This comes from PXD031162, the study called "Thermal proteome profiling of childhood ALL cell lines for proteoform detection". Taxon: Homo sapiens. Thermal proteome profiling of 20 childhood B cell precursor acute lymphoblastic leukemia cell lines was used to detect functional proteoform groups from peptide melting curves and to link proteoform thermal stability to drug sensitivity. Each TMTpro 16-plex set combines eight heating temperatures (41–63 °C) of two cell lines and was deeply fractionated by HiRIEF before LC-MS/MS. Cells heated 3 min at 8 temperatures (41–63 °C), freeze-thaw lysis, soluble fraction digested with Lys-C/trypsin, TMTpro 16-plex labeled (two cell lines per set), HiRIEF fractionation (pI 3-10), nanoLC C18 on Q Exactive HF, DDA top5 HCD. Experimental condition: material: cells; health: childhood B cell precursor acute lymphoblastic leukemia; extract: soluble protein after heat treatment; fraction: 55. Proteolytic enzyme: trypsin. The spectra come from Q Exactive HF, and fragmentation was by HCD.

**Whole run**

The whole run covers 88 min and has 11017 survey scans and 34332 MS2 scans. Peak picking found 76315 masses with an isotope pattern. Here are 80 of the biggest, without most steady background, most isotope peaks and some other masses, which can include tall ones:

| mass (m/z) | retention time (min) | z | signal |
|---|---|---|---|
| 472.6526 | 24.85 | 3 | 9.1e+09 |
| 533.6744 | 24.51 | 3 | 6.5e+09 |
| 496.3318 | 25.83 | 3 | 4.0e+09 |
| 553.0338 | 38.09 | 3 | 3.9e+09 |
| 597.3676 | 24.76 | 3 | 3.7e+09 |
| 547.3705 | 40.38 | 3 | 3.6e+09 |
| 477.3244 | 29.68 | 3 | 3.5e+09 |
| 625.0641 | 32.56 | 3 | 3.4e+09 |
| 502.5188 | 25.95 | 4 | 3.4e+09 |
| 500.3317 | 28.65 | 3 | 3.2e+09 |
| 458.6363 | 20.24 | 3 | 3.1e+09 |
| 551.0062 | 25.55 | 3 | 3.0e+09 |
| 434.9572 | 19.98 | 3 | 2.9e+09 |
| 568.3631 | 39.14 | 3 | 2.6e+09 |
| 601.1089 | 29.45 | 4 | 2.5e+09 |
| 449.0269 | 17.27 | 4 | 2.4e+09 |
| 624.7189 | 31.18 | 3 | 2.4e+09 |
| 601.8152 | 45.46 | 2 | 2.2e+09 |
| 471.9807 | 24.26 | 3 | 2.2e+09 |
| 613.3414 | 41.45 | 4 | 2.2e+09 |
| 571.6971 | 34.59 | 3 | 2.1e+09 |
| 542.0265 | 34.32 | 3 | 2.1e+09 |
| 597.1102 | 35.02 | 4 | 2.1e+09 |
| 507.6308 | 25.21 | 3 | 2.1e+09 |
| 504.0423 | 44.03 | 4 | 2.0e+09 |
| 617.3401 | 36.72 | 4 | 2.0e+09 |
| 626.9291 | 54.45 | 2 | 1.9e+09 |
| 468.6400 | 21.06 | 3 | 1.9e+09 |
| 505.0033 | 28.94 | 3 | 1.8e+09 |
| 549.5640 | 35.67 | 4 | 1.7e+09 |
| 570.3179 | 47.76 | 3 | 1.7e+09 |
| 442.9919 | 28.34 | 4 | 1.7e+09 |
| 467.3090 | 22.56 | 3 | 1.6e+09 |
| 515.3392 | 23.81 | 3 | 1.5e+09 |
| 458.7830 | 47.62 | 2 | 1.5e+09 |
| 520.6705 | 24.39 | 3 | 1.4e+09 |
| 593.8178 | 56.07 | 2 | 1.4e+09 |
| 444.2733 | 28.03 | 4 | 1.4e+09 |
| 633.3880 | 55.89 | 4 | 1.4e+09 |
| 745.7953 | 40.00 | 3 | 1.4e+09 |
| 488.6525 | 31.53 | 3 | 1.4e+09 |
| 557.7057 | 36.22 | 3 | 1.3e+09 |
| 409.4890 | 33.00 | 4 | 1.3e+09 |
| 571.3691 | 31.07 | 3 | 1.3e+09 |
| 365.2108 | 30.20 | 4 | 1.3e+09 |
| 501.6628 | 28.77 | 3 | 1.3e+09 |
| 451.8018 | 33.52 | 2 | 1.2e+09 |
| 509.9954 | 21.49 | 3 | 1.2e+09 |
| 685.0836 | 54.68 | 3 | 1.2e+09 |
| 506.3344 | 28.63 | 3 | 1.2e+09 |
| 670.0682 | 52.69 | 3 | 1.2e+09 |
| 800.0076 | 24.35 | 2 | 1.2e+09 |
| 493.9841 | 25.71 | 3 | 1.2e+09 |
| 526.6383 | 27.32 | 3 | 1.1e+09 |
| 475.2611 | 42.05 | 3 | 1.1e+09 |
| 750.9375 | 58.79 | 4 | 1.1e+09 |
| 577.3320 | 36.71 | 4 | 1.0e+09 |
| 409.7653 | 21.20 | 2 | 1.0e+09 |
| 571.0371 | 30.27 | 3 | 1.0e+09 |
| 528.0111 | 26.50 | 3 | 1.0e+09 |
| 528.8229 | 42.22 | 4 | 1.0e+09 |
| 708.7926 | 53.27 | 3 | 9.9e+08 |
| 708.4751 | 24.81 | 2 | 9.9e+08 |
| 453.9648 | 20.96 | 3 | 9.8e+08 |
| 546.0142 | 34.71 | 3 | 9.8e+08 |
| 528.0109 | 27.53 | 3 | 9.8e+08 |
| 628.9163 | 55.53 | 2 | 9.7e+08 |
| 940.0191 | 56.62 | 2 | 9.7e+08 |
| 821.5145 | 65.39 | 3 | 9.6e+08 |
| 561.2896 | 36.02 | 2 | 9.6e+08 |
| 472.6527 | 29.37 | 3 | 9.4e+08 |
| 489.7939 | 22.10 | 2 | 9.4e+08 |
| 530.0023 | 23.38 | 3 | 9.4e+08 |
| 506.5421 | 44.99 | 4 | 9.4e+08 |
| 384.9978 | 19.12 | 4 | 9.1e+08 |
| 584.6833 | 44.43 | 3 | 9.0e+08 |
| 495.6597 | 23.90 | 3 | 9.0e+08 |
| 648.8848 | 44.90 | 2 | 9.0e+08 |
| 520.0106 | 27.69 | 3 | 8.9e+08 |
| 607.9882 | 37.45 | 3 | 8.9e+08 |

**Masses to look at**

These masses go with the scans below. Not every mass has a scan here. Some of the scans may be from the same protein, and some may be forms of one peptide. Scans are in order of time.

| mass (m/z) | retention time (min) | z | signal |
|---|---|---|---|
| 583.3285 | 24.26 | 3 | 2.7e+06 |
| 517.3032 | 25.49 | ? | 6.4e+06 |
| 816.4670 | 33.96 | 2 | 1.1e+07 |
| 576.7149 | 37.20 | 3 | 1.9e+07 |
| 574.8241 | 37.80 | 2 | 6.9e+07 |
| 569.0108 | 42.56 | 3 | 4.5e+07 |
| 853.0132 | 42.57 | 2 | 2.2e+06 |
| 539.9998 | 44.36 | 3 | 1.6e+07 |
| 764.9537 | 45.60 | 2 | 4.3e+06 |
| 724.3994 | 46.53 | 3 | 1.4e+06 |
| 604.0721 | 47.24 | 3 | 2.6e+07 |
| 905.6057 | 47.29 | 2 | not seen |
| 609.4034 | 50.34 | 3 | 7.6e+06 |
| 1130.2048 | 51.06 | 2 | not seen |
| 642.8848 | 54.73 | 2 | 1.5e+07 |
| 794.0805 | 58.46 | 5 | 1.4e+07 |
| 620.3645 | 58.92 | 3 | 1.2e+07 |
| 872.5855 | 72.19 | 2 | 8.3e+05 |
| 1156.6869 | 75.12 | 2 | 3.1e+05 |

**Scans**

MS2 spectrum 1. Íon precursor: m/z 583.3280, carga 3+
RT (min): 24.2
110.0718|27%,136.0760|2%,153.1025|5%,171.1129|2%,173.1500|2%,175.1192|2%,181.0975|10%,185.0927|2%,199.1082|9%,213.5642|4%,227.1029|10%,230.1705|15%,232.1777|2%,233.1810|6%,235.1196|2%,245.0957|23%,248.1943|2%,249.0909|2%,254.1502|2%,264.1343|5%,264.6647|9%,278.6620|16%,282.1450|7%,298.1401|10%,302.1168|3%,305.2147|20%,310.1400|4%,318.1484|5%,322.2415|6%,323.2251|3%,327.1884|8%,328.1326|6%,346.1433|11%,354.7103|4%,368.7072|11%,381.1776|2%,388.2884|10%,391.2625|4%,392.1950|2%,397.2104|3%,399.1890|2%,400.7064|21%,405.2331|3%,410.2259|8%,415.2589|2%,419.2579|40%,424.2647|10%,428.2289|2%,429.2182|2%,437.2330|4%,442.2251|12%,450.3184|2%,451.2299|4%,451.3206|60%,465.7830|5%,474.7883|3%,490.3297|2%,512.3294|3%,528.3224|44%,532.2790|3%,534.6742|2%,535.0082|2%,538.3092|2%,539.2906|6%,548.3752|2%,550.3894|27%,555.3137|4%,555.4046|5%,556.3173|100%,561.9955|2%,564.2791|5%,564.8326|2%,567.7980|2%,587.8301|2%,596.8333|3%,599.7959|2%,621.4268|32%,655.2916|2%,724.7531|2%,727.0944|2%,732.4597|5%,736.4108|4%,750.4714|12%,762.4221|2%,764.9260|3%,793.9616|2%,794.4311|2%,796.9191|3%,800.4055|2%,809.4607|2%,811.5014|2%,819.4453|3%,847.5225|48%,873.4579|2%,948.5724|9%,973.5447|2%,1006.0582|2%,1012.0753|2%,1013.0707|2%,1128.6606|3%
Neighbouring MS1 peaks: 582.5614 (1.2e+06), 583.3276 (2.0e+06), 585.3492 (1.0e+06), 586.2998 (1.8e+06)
Hits:
* [TMTpro]-NHPM[Oxidation]TPEAVK[TMTpro] (very high, 99%)
Interpreted peaks: 451.3206 (y1) | 550.3894 (y2) | 621.4268 (y3) | 750.4714 (y4) | 847.5225 (y5) | 424.2647 (y5²⁺) | 948.5724 (y6) | 474.7883 (y6²⁺) | 596.8333 (y8²⁺) | 419.2579 (b1) | 556.3173 (b2) | 278.6620 (b2²⁺) | 327.1884 (b3²⁺) | 800.4055 (b4) | 400.7064 (b4²⁺) | 451.2299 (b5²⁺) | 564.2791 (b7²⁺) | 599.7959 (b8²⁺) | 732.4597 (y4-H2O) | 415.2589 (y5-H2O²⁺) | 465.7830 (y6-H2O²⁺) | 1128.6606 (y8-CH4SO) | 564.8326 (y8-CH4SO²⁺) | 587.8301 (y8-H2O²⁺) | 538.3092 (b2-H2O) | 539.2906 (b2-NH3) | 736.4108 (b4-CH4SO) | 392.1950 (b4-NH3²⁺) | 442.2251 (b5-H2O²⁺) | 391.2625 (a1) | 528.3224 (a2) | 561.9955 (precursor-CH4SO³⁺) | 171.1129 (internal AV) | 181.0975 (internal TP-H2O) | 199.1082 (internal TP) | 227.1029 (internal PE) | 235.1196 (internal HP) | 245.0957 (internal PM[Oxidation]) | 249.0909 (internal M[Oxidation]T) | 298.1401 (internal PEA) | 328.1326 (internal PM[Oxidation]T-H2O) | 346.1433 (internal PM[Oxidation]T) | 397.2104 (internal PEAV) | 399.1890 (internal TPEA) | 110.0718 (H immonium) | 305.2147 (tag ion)

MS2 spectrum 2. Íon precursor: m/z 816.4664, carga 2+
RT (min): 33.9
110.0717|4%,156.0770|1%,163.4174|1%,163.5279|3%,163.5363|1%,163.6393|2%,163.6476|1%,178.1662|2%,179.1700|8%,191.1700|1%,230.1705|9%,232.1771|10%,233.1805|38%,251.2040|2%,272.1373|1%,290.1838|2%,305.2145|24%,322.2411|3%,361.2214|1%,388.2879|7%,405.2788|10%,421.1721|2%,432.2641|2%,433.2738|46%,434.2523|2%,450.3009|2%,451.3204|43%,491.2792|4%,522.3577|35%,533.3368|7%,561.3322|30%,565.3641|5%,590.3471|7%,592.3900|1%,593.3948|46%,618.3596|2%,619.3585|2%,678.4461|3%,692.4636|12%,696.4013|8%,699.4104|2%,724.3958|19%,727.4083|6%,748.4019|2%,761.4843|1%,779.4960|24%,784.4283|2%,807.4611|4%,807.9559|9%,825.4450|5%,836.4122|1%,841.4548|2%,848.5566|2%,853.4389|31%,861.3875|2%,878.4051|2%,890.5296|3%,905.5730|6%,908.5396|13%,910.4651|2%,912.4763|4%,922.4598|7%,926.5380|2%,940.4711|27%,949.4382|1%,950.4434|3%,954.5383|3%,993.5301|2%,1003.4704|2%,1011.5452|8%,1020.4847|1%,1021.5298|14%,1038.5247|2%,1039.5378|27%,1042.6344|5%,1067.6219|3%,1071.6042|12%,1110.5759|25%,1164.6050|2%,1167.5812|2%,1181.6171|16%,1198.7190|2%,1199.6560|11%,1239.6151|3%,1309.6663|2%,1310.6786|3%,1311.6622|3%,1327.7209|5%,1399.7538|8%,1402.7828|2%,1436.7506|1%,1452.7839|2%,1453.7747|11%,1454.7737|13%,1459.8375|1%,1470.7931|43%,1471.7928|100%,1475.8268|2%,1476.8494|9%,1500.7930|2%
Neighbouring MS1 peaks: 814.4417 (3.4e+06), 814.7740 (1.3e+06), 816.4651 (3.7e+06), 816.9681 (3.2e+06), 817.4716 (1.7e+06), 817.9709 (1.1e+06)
Hits:
* [TMTpro]-QQYESVAAK[TMTpro] (very high, 99%)
Interpreted peaks: 451.3204 (y1) | 522.3577 (y2) | 593.3948 (y3) | 692.4636 (y4) | 779.4960 (y5) | 908.5396 (y6) | 1071.6042 (y7) | 1199.6560 (y8) | 433.2738 (b1) | 561.3322 (b2) | 724.3958 (b3) | 853.4389 (b4) | 940.4711 (b5) | 1039.5378 (b6) | 1110.5759 (b7) | 1181.6171 (b8) | 761.4843 (y5-H2O) | 890.5296 (y6-H2O) | 836.4122 (b4-NH3) | 922.4598 (b5-H2O) | 1021.5298 (b6-H2O) | 405.2788 (a1) | 533.3368 (a2) | 696.4013 (a3) | 825.4450 (a4) | 912.4763 (a5) | 1011.5452 (a6) | 807.4611 (precursor-H2O²⁺) | 807.9559 (precursor-NH3²⁺) | 421.1721 (internal QYE) | 305.2145 (tag ion)
Apparently also in the isolation window: [TMTpro]-EGVHGGLINK[TMTpro]/2 at m/z 816.49, with 491.2792 (b2) | 565.3641 (y2) | 590.3471 (b3) | 678.4461 (y3) | 727.4083 (b4) | 784.4283 (b5) | 841.4548 (b6) | 848.5566 (y5) | 905.5730 (y6) | 954.5383 (b7) | 1042.6344 (y7) | 1067.6219 (b8) | 1198.7190 (y9)

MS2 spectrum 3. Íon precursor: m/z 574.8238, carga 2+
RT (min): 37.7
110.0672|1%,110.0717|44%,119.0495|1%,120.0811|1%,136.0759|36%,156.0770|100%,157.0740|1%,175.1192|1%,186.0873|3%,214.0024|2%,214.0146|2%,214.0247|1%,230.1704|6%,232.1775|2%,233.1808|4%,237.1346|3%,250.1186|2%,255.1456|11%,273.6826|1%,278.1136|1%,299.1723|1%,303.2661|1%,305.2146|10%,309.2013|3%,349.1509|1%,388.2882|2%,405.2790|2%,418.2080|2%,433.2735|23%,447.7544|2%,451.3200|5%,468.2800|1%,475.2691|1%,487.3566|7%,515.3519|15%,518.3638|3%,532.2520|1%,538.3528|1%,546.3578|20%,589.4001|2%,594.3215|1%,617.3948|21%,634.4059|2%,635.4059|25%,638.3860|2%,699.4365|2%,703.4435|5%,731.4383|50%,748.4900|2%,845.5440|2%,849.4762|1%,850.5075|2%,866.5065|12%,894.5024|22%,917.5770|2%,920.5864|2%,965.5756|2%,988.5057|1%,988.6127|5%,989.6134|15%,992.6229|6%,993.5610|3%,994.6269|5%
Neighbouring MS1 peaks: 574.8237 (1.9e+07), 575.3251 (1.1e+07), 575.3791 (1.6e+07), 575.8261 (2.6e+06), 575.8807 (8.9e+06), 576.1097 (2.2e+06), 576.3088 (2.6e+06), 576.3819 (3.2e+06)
Hits:
* [TMTpro]-QLANYVH (very high, 98%)
Interpreted peaks: 156.0770 (y1) | 255.1456 (y2) | 418.2080 (y3) | 532.2520 (y4) | 433.2735 (b1) | 546.3578 (b2) | 617.3948 (b3) | 731.4383 (b4) | 894.5024 (b5) | 993.5610 (b6) | 237.1346 (y2-H2O) | 405.2790 (a1) | 518.3638 (a2) | 589.4001 (a3) | 703.4435 (a4) | 866.5065 (a5) | 965.5756 (a6) | 186.0873 (internal AN) | 250.1186 (internal NY-CO) | 278.1136 (internal NY) | 299.1723 (internal LAN) | 349.1509 (internal ANY) | 110.0717 (H immonium) | 136.0759 (Y immonium) | 305.2146 (tag ion)

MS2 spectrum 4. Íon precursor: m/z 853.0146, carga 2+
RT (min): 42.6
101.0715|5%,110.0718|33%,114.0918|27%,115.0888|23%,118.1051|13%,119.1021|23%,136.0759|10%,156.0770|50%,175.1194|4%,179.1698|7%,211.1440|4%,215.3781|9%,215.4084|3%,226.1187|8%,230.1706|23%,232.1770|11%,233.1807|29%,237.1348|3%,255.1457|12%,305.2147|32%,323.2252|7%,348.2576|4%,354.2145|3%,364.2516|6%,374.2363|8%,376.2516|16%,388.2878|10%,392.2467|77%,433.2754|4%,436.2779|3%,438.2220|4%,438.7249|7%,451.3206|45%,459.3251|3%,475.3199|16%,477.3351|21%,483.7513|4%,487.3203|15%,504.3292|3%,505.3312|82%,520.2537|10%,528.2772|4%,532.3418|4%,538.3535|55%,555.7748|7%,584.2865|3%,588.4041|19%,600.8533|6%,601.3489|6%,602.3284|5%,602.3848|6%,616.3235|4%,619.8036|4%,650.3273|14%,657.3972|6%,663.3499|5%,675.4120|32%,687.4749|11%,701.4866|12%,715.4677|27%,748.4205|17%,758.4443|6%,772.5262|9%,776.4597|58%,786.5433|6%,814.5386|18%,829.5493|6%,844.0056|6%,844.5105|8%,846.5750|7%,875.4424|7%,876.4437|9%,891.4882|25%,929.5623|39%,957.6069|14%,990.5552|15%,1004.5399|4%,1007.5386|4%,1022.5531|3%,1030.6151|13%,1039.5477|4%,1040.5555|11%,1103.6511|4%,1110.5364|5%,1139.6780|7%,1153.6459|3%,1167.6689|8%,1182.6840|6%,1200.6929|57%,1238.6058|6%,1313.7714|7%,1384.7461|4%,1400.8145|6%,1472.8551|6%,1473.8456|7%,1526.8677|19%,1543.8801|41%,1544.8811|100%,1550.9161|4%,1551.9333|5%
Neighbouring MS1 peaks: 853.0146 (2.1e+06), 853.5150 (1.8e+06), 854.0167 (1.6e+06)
Hits:
* [TMTpro]-SLPLVDTHSK[TMTpro] (very high, 99%)
Interpreted peaks: 451.3206 (y1) | 538.3535 (y2) | 675.4120 (y3) | 776.4597 (y4) | 891.4882 (y5) | 990.5552 (y6) | 1200.6929 (y8) | 600.8533 (y8²⁺) | 1313.7714 (y9) | 657.3972 (y9²⁺) | 392.2467 (b1) | 505.3312 (b2) | 602.3848 (b3) | 715.4677 (b4) | 814.5386 (b5) | 929.5623 (b6) | 1030.6151 (b7) | 1167.6689 (b8) | 758.4443 (y4-H2O) | 1182.6840 (y8-H2O) | 487.3203 (b2-H2O) | 364.2516 (a1) | 477.3351 (a2) | 687.4749 (a4) | 786.5433 (a5) | 1139.6780 (a8) | 844.0056 (precursor-H2O²⁺) | 211.1440 (internal LP) | 663.3499 (internal PLVDTH) | 110.0718 (H immonium) | 305.2147 (tag ion) | 844.5105 (precursor-H2O²⁺+i)

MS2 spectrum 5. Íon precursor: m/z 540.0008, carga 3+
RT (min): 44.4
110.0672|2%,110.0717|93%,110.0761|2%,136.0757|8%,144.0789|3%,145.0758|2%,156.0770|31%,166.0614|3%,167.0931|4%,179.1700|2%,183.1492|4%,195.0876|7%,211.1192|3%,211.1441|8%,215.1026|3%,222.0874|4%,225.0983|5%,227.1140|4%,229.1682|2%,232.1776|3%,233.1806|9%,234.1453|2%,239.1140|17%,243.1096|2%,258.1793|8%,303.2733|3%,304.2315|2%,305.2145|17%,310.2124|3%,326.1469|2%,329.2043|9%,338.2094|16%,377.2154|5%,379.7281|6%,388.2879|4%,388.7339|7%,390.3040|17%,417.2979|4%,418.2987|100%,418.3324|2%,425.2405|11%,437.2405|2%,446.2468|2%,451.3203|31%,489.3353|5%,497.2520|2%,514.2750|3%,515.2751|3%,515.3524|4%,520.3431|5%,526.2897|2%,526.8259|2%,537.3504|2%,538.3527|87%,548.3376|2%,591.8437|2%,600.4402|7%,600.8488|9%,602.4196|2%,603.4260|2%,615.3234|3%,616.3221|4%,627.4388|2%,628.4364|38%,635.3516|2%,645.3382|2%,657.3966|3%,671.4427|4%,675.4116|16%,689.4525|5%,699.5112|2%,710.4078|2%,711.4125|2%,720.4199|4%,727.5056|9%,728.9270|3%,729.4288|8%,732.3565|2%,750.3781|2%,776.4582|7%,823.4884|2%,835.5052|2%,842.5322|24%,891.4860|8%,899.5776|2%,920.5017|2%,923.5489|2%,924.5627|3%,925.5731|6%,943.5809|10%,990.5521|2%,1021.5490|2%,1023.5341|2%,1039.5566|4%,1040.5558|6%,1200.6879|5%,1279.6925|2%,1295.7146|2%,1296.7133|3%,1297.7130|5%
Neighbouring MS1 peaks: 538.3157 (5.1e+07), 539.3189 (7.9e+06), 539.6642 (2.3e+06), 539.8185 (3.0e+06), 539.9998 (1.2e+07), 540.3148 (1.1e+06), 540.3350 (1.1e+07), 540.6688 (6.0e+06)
Compared with scan 4, the neutral mass is about 87.03 Da lighter. The peaks in common include that scan's y1, y2, y3, y4, y5, y6, y8 and y8²⁺. Shifted by that mass: that scan's b2 to 418.2987 (b1 here), b3 to 515.3524 (b2 here), b4 to 628.4364 (b3 here), b5 to 727.5056 (b4 here), b6 to 842.5322 (b5 here).
Hits:
* [TMTpro]-LPLVDTHSK[TMTpro] (very high, 99%)
Interpreted peaks: 451.3203 (y1) | 538.3527 (y2) | 675.4116 (y3) | 338.2094 (y3²⁺) | 776.4582 (y4) | 388.7339 (y4²⁺) | 891.4860 (y5) | 446.2468 (y5²⁺) | 990.5521 (y6) | 1200.6879 (y8) | 600.8488 (y8²⁺) | 418.2987 (b1) | 515.3524 (b2) | 628.4364 (b3) | 727.5056 (b4) | 842.5322 (b5) | 943.5809 (b6) | 520.3431 (y2-H2O) | 657.3966 (y3-H2O) | 329.2043 (y3-H2O²⁺) | 379.7281 (y4-H2O²⁺) | 437.2405 (y5-H2O²⁺) | 591.8437 (y8-H2O²⁺) | 925.5731 (b6-H2O) | 390.3040 (a1) | 600.4402 (a3) | 699.5112 (a4) | 183.1492 (internal PL-CO) | 211.1192 (internal TH-CO) | 211.1441 (internal PL) | 215.1026 (internal VD) | 225.0983 (internal HS) | 239.1140 (internal TH) | 310.2124 (internal PLV) | 326.1469 (internal THS) | 425.2405 (internal PLVD) | 526.2897 (internal PLVDT) | 110.0717 (H immonium) | 305.2145 (tag ion)

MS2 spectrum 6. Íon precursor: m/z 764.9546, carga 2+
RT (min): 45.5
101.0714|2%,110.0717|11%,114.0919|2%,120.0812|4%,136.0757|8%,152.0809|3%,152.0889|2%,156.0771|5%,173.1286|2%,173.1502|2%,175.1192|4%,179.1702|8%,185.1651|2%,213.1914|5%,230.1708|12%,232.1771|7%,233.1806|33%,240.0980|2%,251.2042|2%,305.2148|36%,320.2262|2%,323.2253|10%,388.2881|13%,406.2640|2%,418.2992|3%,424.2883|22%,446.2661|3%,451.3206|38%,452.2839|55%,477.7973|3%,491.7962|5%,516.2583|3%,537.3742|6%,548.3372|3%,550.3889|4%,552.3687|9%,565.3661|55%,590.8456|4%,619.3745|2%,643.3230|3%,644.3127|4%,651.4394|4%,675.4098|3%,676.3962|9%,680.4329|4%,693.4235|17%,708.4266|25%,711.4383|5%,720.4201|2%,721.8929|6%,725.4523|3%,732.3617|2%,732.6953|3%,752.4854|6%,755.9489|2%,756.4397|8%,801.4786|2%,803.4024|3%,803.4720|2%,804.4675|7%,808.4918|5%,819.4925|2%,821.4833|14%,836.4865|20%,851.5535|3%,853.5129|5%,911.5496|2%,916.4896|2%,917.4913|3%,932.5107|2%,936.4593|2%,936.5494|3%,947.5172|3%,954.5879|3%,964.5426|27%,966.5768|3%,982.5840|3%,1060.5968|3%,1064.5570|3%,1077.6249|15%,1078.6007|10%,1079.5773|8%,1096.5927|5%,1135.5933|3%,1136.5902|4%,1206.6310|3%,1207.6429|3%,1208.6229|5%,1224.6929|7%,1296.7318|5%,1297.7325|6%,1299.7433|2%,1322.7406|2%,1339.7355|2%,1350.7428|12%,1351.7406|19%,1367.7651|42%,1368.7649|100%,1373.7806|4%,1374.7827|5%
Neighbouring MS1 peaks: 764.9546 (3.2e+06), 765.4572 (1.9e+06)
Hits:
* [TMTpro]-FLE[Methyl]QQNK[TMTpro] (moderate, 65%)
Interpreted peaks: 451.3206 (y1) | 693.4235 (y3) | 821.4833 (y4) | 1077.6249 (y6) | 452.2839 (b1) | 565.3661 (b2) | 708.4266 (b3) | 836.4865 (b4) | 964.5426 (b5) | 548.3372 (y2-NH3) | 675.4098 (y3-H2O) | 676.3962 (y3-NH3) | 803.4720 (y4-H2O) | 1060.5968 (y6-NH3) | 947.5172 (b5-NH3) | 424.2883 (a1) | 537.3742 (a2) | 680.4329 (a3) | 808.4918 (a4) | 936.5494 (a5) | 755.9489 (precursor-H2O²⁺) | 756.4397 (precursor-NH3²⁺) | 101.0714 (Q immonium) | 120.0812 (F immonium) | 305.2148 (tag ion)

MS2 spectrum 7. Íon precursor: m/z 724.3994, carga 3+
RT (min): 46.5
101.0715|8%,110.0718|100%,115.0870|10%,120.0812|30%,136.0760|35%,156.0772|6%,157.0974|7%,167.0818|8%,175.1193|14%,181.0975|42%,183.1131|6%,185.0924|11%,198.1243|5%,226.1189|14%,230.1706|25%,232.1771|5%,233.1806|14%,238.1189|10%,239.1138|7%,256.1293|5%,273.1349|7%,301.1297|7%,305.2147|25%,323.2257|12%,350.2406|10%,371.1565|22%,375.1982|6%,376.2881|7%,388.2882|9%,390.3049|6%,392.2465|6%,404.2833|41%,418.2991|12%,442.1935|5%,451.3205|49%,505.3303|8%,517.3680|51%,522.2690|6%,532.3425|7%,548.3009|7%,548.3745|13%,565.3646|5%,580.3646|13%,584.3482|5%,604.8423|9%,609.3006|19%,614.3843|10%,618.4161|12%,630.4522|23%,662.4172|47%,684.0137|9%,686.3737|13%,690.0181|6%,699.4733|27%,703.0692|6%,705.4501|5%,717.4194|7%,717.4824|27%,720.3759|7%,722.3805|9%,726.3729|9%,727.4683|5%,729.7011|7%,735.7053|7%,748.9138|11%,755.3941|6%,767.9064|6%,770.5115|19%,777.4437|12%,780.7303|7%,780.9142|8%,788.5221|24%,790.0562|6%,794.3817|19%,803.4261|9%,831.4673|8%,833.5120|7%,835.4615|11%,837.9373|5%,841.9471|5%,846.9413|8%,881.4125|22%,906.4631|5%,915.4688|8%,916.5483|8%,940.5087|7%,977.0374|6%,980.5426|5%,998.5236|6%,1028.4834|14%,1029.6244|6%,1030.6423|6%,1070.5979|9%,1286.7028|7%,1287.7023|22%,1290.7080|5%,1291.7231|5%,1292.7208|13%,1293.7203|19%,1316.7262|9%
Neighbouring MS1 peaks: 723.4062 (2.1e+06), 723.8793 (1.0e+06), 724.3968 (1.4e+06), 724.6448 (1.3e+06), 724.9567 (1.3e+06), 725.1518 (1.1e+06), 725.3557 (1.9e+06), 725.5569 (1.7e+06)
Hits:
* [TMTpro]-SLLSQM[Oxidation]LHYDPNK[TMTpro] isolated at M+1 (very high, 99%)
Interpreted peaks: 451.3205 (y1) | 565.3646 (y2) | 662.4172 (y3) | 777.4437 (y4) | 940.5087 (y5) | 392.2465 (b1) | 505.3303 (b2) | 618.4161 (b3) | 705.4501 (b4) | 833.5120 (b5) | 980.5426 (b6) | 803.4261 (b11²⁺) | 916.5483 (b6-CH4SO) | 1029.6244 (b7-CH4SO) | 101.0715 (Q immonium) | 110.0718 (H immonium) | 136.0760 (Y immonium) | 305.2147 (tag ion)

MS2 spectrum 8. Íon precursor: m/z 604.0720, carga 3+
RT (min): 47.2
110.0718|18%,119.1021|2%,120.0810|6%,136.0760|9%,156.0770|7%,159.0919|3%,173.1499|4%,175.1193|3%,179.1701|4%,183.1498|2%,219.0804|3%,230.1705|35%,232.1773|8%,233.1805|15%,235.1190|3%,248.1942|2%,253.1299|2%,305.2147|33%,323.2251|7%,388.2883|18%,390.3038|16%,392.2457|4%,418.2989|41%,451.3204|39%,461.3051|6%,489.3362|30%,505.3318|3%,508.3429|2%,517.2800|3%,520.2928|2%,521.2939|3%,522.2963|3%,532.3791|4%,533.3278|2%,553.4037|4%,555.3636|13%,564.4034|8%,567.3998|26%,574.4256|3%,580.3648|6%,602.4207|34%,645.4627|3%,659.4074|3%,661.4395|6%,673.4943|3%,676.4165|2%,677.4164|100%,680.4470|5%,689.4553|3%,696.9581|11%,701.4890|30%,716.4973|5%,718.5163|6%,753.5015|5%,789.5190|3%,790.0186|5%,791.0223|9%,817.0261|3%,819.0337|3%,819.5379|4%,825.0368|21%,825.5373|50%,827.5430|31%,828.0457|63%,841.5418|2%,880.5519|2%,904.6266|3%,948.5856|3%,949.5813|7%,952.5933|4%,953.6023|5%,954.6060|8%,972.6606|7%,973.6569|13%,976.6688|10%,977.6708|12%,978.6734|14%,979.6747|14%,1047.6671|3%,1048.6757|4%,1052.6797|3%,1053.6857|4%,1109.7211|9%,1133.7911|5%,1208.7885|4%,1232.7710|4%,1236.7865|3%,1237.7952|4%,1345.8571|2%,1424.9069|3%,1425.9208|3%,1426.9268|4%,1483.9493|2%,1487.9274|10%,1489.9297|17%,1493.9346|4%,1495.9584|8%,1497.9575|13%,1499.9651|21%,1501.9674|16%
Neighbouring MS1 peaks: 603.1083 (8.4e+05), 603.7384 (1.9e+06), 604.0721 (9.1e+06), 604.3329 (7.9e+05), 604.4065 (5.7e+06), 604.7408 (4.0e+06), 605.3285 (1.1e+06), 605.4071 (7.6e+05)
Hits:
* [TMTpro]-LALEK[TMTpro]VPK[TMTpro] (high, 85%)
Interpreted peaks: 451.3204 (y1) | 1208.7885 (y5) | 661.4395 (y6²⁺) | 696.9581 (y7²⁺) | 418.2989 (b1) | 489.3362 (b2) | 602.4207 (b3) | 680.4470 (b7²⁺) | 390.3038 (a1) | 574.4256 (a3) | 305.2147 (tag ion)

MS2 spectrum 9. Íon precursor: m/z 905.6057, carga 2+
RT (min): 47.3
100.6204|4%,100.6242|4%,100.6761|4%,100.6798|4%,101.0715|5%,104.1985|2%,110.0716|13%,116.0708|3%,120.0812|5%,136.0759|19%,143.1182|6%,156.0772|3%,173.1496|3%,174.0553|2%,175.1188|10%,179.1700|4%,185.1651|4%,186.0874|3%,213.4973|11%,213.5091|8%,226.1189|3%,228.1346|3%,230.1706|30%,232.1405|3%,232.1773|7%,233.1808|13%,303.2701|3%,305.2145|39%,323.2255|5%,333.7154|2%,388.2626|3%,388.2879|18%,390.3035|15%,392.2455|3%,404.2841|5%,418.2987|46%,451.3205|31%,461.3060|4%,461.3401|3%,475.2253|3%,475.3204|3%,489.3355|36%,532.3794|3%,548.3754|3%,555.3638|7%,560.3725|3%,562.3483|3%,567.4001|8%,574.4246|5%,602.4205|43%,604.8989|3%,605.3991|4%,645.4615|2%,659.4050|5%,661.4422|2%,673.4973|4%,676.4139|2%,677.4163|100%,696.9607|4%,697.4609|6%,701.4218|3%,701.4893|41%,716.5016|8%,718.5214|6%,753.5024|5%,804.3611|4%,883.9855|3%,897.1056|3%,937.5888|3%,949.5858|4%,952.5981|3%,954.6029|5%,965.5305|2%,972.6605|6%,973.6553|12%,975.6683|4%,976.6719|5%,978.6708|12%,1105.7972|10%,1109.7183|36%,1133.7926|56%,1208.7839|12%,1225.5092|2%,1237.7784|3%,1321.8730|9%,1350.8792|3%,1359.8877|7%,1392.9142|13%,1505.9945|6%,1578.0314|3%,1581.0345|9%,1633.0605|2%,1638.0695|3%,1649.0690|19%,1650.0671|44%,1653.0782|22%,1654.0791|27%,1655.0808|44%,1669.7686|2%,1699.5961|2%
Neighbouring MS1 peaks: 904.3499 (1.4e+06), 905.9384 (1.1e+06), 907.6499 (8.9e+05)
The same neutral mass as scan 8, in a different charge state and at about the same time. Recurring here: scan 8's b1, b2, b3, y1, y5, y6²⁺ and y7²⁺.
Hits:
* [TMTpro]-LALEK[TMTpro]VPK[TMTpro] (moderate, 80%)
Interpreted peaks: 451.3205 (y1) | 548.3754 (y2) | 1208.7839 (y5) | 604.8989 (y5²⁺) | 1321.8730 (y6) | 661.4422 (y6²⁺) | 1392.9142 (y7) | 696.9607 (y7²⁺) | 418.2987 (b1) | 489.3355 (b2) | 602.4205 (b3) | 1359.8877 (b7) | 390.3035 (a1) | 461.3401 (a2) | 574.4246 (a3) | 305.2145 (tag ion) | 605.3991 (y5²⁺+i) | 697.4609 (y7²⁺+i)

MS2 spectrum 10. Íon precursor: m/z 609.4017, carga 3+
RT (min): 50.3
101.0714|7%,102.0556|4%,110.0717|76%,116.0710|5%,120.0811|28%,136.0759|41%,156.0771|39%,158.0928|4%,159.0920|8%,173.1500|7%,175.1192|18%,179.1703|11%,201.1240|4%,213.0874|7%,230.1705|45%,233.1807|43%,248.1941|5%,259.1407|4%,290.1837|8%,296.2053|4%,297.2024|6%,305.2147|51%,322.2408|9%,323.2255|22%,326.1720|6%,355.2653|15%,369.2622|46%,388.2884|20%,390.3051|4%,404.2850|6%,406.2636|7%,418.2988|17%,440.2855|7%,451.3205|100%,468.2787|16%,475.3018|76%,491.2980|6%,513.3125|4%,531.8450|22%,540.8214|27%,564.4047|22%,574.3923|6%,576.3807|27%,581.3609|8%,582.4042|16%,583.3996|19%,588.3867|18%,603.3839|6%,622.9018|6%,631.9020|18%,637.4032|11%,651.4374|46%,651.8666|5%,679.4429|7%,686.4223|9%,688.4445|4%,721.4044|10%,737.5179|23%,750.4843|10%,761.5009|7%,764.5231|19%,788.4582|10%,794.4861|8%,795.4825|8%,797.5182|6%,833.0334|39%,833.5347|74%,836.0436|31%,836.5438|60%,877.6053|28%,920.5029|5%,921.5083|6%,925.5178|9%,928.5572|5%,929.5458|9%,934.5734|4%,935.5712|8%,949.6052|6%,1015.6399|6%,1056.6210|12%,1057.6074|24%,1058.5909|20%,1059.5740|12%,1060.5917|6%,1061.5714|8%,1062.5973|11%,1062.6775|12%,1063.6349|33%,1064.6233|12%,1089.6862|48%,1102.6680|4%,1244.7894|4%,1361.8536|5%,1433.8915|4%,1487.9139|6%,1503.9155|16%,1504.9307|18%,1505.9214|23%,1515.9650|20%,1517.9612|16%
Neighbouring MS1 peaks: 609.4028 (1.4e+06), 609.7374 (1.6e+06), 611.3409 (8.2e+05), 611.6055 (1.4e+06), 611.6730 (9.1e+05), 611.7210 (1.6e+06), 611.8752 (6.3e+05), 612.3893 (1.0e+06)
Hits:
* [TMTpro]-K[TMTpro]PDILSIK[TMTpro] (very high, 99%)
Interpreted peaks: 451.3205 (y1) | 564.4047 (y2) | 651.4374 (y3) | 764.5231 (y4) | 877.6053 (y5) | 1089.6862 (y7) | 737.5179 (b1) | 369.2622 (b1²⁺) | 949.6052 (b3) | 475.3018 (b3²⁺) | 1062.6775 (b4) | 531.8450 (b4²⁺) | 588.3867 (b5²⁺) | 631.9020 (b6²⁺) | 688.4445 (b7²⁺) | 1244.7894 (b6-H2O) | 622.9018 (b6-H2O²⁺) | 679.4429 (b7-H2O²⁺) | 326.1720 (internal PDI) | 305.2147 (tag ion)

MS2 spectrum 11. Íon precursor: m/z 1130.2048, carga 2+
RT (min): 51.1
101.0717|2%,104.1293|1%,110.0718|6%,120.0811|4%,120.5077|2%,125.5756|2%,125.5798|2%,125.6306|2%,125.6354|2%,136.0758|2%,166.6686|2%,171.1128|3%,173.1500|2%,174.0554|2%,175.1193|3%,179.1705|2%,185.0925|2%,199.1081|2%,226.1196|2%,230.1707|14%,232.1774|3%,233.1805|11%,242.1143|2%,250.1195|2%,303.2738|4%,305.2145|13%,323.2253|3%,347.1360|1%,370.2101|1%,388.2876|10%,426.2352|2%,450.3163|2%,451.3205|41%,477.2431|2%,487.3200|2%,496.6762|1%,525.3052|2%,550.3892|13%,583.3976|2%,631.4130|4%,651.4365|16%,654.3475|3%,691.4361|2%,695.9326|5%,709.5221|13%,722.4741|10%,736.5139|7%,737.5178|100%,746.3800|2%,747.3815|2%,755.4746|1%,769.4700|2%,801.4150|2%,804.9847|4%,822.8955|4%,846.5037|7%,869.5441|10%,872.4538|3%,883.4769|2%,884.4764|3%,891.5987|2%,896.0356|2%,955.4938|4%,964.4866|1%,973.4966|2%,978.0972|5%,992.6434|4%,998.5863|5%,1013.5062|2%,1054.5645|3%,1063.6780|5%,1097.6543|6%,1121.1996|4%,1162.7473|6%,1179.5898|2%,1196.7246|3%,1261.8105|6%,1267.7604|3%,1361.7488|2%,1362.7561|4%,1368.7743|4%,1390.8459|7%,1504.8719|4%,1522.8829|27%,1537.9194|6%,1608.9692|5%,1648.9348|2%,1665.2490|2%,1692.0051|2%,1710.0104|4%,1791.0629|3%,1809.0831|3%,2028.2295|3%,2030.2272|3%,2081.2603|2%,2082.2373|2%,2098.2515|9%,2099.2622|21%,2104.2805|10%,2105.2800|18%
Hits:
* [TMTpro]-K[TMTpro]PGTAVVEFATVK[TMTpro] (very high, 99%)
Interpreted peaks: 451.3205 (y1) | 550.3892 (y2) | 651.4365 (y3) | 722.4741 (y4) | 869.5441 (y5) | 998.5863 (y6) | 1097.6543 (y7) | 1196.7246 (y8) | 1267.7604 (y9) | 1522.8829 (y12) | 737.5178 (b1) | 891.5987 (b3) | 992.6434 (b4) | 1063.6780 (b5) | 1162.7473 (b6) | 1261.8105 (b7) | 631.4130 (b7²⁺) | 1390.8459 (b8) | 695.9326 (b8²⁺) | 1537.9194 (b9) | 769.4700 (b9²⁺) | 1608.9692 (b10) | 804.9847 (b10²⁺) | 1710.0104 (b11) | 1809.0831 (b12) | 1504.8719 (y12-H2O) | 1692.0051 (b11-H2O) | 846.5037 (b11-H2O²⁺) | 1791.0629 (b12-H2O) | 896.0356 (b12-H2O²⁺) | 709.5221 (a1) | 1121.1996 (precursor-H2O²⁺) | 171.1128 (internal AV) | 426.2352 (internal PGTAV) | 525.3052 (internal PGTAVV) | 120.0811 (F immonium) | 305.2145 (tag ion)

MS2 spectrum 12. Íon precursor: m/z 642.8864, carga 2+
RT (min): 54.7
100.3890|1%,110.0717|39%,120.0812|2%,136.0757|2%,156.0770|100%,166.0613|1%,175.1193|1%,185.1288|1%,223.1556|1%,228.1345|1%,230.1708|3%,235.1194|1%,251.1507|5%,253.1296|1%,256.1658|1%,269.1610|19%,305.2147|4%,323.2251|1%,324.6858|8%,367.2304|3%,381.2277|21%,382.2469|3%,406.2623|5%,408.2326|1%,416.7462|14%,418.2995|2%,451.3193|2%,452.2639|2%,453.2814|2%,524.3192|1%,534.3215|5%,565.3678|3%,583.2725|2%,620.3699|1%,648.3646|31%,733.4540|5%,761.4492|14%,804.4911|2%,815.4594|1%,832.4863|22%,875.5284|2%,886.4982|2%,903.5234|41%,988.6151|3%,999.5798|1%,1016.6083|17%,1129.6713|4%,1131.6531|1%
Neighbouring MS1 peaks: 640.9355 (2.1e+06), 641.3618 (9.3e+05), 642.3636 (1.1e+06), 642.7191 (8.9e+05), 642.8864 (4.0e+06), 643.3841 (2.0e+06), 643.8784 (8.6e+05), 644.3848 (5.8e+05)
Hits:
* [TMTpro]-TQNLAALLH (very high, 99%)
Interpreted peaks: 156.0770 (y1) | 269.1610 (y2) | 382.2469 (y3) | 453.2814 (y4) | 524.3192 (y5) | 406.2623 (b1) | 534.3215 (b2) | 648.3646 (b3) | 761.4492 (b4) | 832.4863 (b5) | 903.5234 (b6) | 1016.6083 (b7) | 251.1507 (y2-H2O) | 815.4594 (b5-NH3) | 886.4982 (b6-NH3) | 999.5798 (b7-NH3) | 620.3699 (a3) | 733.4540 (a4) | 804.4911 (a5) | 875.5284 (a6) | 988.6151 (a7) | 185.1288 (internal LA) | 228.1345 (internal NL) | 256.1658 (internal LAA) | 110.0717 (H immonium) | 305.2147 (tag ion)

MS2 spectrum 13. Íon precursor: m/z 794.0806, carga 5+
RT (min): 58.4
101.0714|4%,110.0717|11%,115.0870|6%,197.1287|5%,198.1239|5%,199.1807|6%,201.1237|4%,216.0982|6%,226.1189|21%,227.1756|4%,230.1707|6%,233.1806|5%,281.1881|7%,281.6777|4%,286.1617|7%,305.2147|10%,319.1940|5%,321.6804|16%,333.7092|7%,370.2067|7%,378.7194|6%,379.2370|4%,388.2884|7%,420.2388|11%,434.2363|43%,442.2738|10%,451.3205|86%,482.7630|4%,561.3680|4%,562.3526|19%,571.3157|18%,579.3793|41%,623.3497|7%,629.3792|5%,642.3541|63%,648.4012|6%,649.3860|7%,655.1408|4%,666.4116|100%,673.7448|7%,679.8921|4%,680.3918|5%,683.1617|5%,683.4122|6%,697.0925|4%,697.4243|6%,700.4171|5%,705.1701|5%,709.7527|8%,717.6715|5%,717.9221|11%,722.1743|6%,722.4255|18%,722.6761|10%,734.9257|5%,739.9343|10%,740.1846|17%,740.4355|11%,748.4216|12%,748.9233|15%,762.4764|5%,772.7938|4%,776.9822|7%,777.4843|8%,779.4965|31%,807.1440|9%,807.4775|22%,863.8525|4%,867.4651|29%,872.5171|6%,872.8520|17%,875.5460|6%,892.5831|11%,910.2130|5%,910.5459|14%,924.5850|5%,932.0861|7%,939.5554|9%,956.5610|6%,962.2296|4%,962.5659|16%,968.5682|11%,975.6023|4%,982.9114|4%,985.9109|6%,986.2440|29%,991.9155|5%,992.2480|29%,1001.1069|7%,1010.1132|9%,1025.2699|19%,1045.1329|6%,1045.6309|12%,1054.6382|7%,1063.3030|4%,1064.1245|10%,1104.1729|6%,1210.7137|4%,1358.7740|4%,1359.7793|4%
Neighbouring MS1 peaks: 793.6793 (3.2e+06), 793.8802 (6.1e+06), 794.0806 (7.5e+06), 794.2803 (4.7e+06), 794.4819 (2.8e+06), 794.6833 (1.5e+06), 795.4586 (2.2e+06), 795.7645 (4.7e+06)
Hits:
* [TMTpro]-HEAPQPPLALHPTK[TMTpro]PPVPVISSAVLLSQK[TMTpro] isolated at M+2 (very high, 99%)
Interpreted peaks: 451.3205 (y1) | 579.3793 (y2) | 666.4116 (y3) | 333.7092 (y3²⁺) | 779.4965 (y4) | 892.5831 (y5) | 442.2738 (b1) | 571.3157 (b2) | 286.1617 (b2²⁺) | 642.3541 (b3) | 321.6804 (b3²⁺) | 370.2067 (b4²⁺) | 867.4651 (b5) | 434.2363 (b5²⁺) | 482.7630 (b6²⁺) | 623.3497 (b9²⁺) | 1358.7740 (b10) | 679.8921 (b10²⁺) | 748.4216 (b11²⁺) | 807.1440 (b17³⁺) | 872.5171 (b19³⁺) | 910.2130 (b20³⁺) | 991.9155 (b23³⁺) | 561.3680 (y2-H2O) | 562.3526 (y2-NH3) | 281.6777 (y2-NH3²⁺) | 648.4012 (y3-H2O) | 649.3860 (y3-NH3) | 762.4764 (y4-NH3) | 875.5460 (y5-NH3) | 197.1287 (internal PV) | 198.1239 (internal PQ-CO) | 199.1807 (internal LL-CO) | 201.1237 (internal IS) | 216.0982 (internal SQ) | 226.1189 (internal PQ) | 227.1756 (internal LL) | 379.2370 (internal PPLA) | 629.3792 (internal PPLALH) | 924.5850 (internal PTK[TMTpro]PPV) | 101.0714 (Q immonium) | 110.0717 (H immonium) | 305.2147 (tag ion) | 680.3918 (b10²⁺+i) | 748.9233 (b11²⁺+i) | 807.4775 (b17³⁺+i) | 872.8520 (b19³⁺+i) | 910.5459 (b20³⁺+i) | 992.2480 (b23³⁺+i) | 1359.7793 (b10+i)

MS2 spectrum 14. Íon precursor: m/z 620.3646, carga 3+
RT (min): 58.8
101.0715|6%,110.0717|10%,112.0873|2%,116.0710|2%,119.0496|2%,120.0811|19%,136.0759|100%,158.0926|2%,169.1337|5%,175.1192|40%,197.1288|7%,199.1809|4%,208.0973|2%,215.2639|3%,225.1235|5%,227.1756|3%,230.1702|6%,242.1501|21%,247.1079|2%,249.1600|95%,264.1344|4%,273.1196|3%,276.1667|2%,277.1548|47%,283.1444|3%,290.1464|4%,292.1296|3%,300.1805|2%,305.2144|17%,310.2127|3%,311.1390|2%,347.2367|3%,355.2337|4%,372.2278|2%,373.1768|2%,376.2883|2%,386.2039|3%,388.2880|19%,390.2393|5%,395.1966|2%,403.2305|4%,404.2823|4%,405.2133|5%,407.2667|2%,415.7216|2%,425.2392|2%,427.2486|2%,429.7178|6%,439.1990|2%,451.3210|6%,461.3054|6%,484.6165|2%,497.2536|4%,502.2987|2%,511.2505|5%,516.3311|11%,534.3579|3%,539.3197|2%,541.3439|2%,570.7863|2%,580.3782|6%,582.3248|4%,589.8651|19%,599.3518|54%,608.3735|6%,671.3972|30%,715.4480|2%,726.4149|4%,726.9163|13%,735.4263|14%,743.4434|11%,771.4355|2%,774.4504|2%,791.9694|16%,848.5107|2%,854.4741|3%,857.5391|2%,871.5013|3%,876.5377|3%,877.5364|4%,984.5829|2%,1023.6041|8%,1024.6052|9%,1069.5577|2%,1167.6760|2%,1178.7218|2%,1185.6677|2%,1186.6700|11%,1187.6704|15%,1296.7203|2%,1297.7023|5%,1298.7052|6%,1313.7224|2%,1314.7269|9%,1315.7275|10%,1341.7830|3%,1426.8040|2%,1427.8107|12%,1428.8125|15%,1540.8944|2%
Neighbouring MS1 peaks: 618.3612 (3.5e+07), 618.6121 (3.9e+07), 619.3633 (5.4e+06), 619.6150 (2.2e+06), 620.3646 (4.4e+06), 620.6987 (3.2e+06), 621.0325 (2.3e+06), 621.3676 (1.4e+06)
Hits:
* YLLQYFK[TMTpro]PVIDR (very high, 99%)
Interpreted peaks: 175.1192 (y1) | 290.1464 (y2) | 403.2305 (y3) | 502.2987 (y4) | 599.3518 (y5) | 300.1805 (y5²⁺) | 516.3311 (y6²⁺) | 1178.7218 (y7) | 589.8651 (y7²⁺) | 1341.7830 (y8) | 671.3972 (y8²⁺) | 735.4263 (y9²⁺) | 791.9694 (y10²⁺) | 848.5107 (y11²⁺) | 277.1548 (b2) | 390.2393 (b3) | 158.0926 (y1-NH3) | 273.1196 (y2-NH3) | 386.2039 (y3-NH3) | 582.3248 (y5-NH3) | 726.4149 (y9-H2O²⁺) | 726.9163 (y9-NH3²⁺) | 372.2278 (b3-H2O) | 249.1600 (a2) | 169.1337 (internal PV-CO) | 197.1288 (internal PV) | 199.1809 (internal LL-CO) | 227.1756 (internal LL) | 242.1501 (internal LQ) | 264.1344 (internal QY-CO) | 283.1444 (internal YF-CO) | 292.1296 (internal QY) | 310.2127 (internal PVI) | 311.1390 (internal YF) | 355.2337 (internal LLQ) | 405.2133 (internal LQY) | 425.2392 (internal PVID) | 439.1990 (internal QYF) | 580.3782 (internal FK[TMTpro]) | 743.4434 (internal YFK[TMTpro]) | 871.5013 (internal QYFK[TMTpro]) | 101.0715 (Q immonium) | 112.0873 (R-NH3 immonium) | 120.0811 (F immonium) | 136.0759 (Y immonium) | 305.2144 (tag ion)

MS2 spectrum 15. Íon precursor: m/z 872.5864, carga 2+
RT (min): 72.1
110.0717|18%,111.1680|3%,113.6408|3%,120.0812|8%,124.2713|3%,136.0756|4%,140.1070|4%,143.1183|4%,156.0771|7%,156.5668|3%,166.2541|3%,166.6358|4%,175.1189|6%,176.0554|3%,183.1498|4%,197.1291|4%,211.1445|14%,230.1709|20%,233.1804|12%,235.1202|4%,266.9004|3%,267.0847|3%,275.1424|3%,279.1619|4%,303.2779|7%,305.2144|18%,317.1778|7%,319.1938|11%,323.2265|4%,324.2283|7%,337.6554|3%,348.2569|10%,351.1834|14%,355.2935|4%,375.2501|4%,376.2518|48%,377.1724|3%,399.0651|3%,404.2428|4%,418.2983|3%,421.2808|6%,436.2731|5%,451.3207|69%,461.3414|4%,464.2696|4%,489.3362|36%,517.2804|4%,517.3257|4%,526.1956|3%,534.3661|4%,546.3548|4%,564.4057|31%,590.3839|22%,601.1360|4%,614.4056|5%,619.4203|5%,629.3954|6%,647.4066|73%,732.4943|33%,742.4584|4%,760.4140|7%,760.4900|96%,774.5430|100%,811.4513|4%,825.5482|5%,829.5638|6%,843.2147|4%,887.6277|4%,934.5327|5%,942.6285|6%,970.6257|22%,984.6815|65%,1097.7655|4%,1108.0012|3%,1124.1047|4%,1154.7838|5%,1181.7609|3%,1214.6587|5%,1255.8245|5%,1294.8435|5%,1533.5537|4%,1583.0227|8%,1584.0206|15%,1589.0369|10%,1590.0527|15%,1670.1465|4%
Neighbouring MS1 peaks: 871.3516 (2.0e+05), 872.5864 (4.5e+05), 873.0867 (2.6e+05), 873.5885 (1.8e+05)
Hits:
* [TMTpro]-ALTGIPLPLIK[TMTpro] (very high, 99%)
Interpreted peaks: 451.3207 (y1) | 564.4057 (y2) | 774.5430 (y4) | 887.6277 (y5) | 984.6815 (y6) | 1097.7655 (y7) | 1154.7838 (y8) | 1255.8245 (y9) | 376.2518 (b1) | 489.3362 (b2) | 590.3839 (b3) | 647.4066 (b4) | 760.4900 (b5) | 970.6257 (b7) | 619.4203 (y9-H2O²⁺) | 629.3954 (b4-H2O) | 348.2569 (a1) | 461.3414 (a2) | 732.4943 (a5) | 942.6285 (a7) | 183.1498 (internal IP-CO) | 211.1445 (internal IP) | 324.2283 (internal IPL) | 421.2808 (internal IPLP) | 534.3661 (internal PLPLI) | 305.2144 (tag ion)

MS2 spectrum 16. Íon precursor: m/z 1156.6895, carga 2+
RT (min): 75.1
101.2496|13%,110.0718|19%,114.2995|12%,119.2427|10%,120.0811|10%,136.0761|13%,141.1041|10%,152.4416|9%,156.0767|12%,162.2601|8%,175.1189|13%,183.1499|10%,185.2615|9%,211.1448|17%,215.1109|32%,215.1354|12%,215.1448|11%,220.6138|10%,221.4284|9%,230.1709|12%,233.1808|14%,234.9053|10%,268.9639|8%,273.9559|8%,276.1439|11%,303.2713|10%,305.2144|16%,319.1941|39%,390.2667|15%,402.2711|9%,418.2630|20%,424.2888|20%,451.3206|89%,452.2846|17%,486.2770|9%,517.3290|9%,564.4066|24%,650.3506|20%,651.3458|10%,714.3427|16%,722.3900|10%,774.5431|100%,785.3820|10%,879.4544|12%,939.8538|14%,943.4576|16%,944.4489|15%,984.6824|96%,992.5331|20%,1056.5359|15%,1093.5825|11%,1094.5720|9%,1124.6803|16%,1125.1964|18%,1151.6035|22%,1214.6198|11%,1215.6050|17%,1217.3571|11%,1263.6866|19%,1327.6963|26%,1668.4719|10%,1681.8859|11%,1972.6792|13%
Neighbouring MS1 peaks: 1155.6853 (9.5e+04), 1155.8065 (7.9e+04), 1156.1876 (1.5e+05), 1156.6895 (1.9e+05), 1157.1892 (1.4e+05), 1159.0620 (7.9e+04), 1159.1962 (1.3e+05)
Hits:
* [TMTpro]-FM[Oxidation]DASALTGIPLPLIK[TMTpro] isolated at M+1 (very high, 99%)
Interpreted peaks: 451.3206 (y1) | 564.4066 (y2) | 774.5431 (y4) | 984.6824 (y6) | 452.2846 (b1) | 714.3427 (b3) | 785.3820 (b4) | 943.4576 (b6) | 1056.5359 (b7) | 1214.6198 (b9) | 1327.6963 (b10) | 650.3506 (b3-CH4SO) | 879.4544 (b6-CH4SO) | 1093.5825 (b8-CH4SO) | 424.2888 (a1) | 120.0811 (F immonium) | 305.2144 (tag ion)

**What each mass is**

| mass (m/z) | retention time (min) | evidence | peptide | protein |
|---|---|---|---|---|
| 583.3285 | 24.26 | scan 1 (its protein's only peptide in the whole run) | [TMTpro]-NHPM[Oxidation]TPEAVK[TMTpro] | HSD17B4 (rests on one peptide) |
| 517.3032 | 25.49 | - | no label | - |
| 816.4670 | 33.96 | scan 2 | [TMTpro]-QQYESVAAK[TMTpro] | VIM |
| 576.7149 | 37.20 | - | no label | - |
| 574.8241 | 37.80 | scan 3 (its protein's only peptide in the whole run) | [TMTpro]-QLANYVH | GLA (rests on one peptide) |
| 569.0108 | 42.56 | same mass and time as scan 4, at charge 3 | [TMTpro]-SLPLVDTHSK[TMTpro] | VIM |
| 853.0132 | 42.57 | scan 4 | [TMTpro]-SLPLVDTHSK[TMTpro] | VIM |
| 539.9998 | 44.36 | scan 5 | [TMTpro]-LPLVDTHSK[TMTpro] | VIM |
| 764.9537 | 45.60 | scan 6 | [TMTpro]-FLE[Methyl]QQNK[TMTpro] (uncertain) | VIM (or a close relative), if the peptide is right |
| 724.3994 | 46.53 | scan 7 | [TMTpro]-SLLSQM[Oxidation]LHYDPNK[TMTpro] isolated at M+1 | CDK2 |
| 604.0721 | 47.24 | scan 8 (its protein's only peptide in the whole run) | [TMTpro]-LALEK[TMTpro]VPK[TMTpro] | PI4K2A (rests on one peptide) |
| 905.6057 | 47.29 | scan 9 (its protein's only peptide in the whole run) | [TMTpro]-LALEK[TMTpro]VPK[TMTpro] (uncertain) | PI4K2A, if the peptide is right (rests on one peptide) |
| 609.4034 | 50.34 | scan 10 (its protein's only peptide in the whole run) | [TMTpro]-K[TMTpro]PDILSIK[TMTpro] | DONSON (rests on one peptide) |
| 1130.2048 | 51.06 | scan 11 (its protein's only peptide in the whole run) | [TMTpro]-K[TMTpro]PGTAVVEFATVK[TMTpro] | DNAJC17 (rests on one peptide) |
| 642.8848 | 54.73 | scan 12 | [TMTpro]-TQNLAALLH | ERAP2 |
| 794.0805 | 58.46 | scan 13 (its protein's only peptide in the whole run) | [TMTpro]-HEAPQPPLALHPTK[TMTpro]PPVPVISSAVLLSQK[TMTpro] isolated at M+2 | EPG5 (rests on one peptide) |
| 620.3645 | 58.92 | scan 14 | YLLQYFK[TMTpro]PVIDR | ERAP2 |
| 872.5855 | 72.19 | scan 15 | [TMTpro]-ALTGIPLPLIK[TMTpro] | CDK2 |
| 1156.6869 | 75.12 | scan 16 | [TMTpro]-FM[Oxidation]DASALTGIPLPLIK[TMTpro] isolated at M+1 | CDK2 |

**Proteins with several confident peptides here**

- Scans 2, 4 and 5: 3 peptides of Vimentin (VIM, P08670). These scans cover residues 274-282 and 430-439 of its 466 residues. Scan 6 may belong here too.
- Scans 7, 15 and 16: 3 peptides of Cyclin-dependent kinase 2 (CDK2, P24941). These scans cover residues 90-105 and 261-273 of its 298 residues.
- Scans 12 and 14: 2 peptides of Endoplasmic reticulum aminopeptidase 2 (ERAP2, Q6P179). These scans cover residues 725-736 and 852-860 of its 960 residues.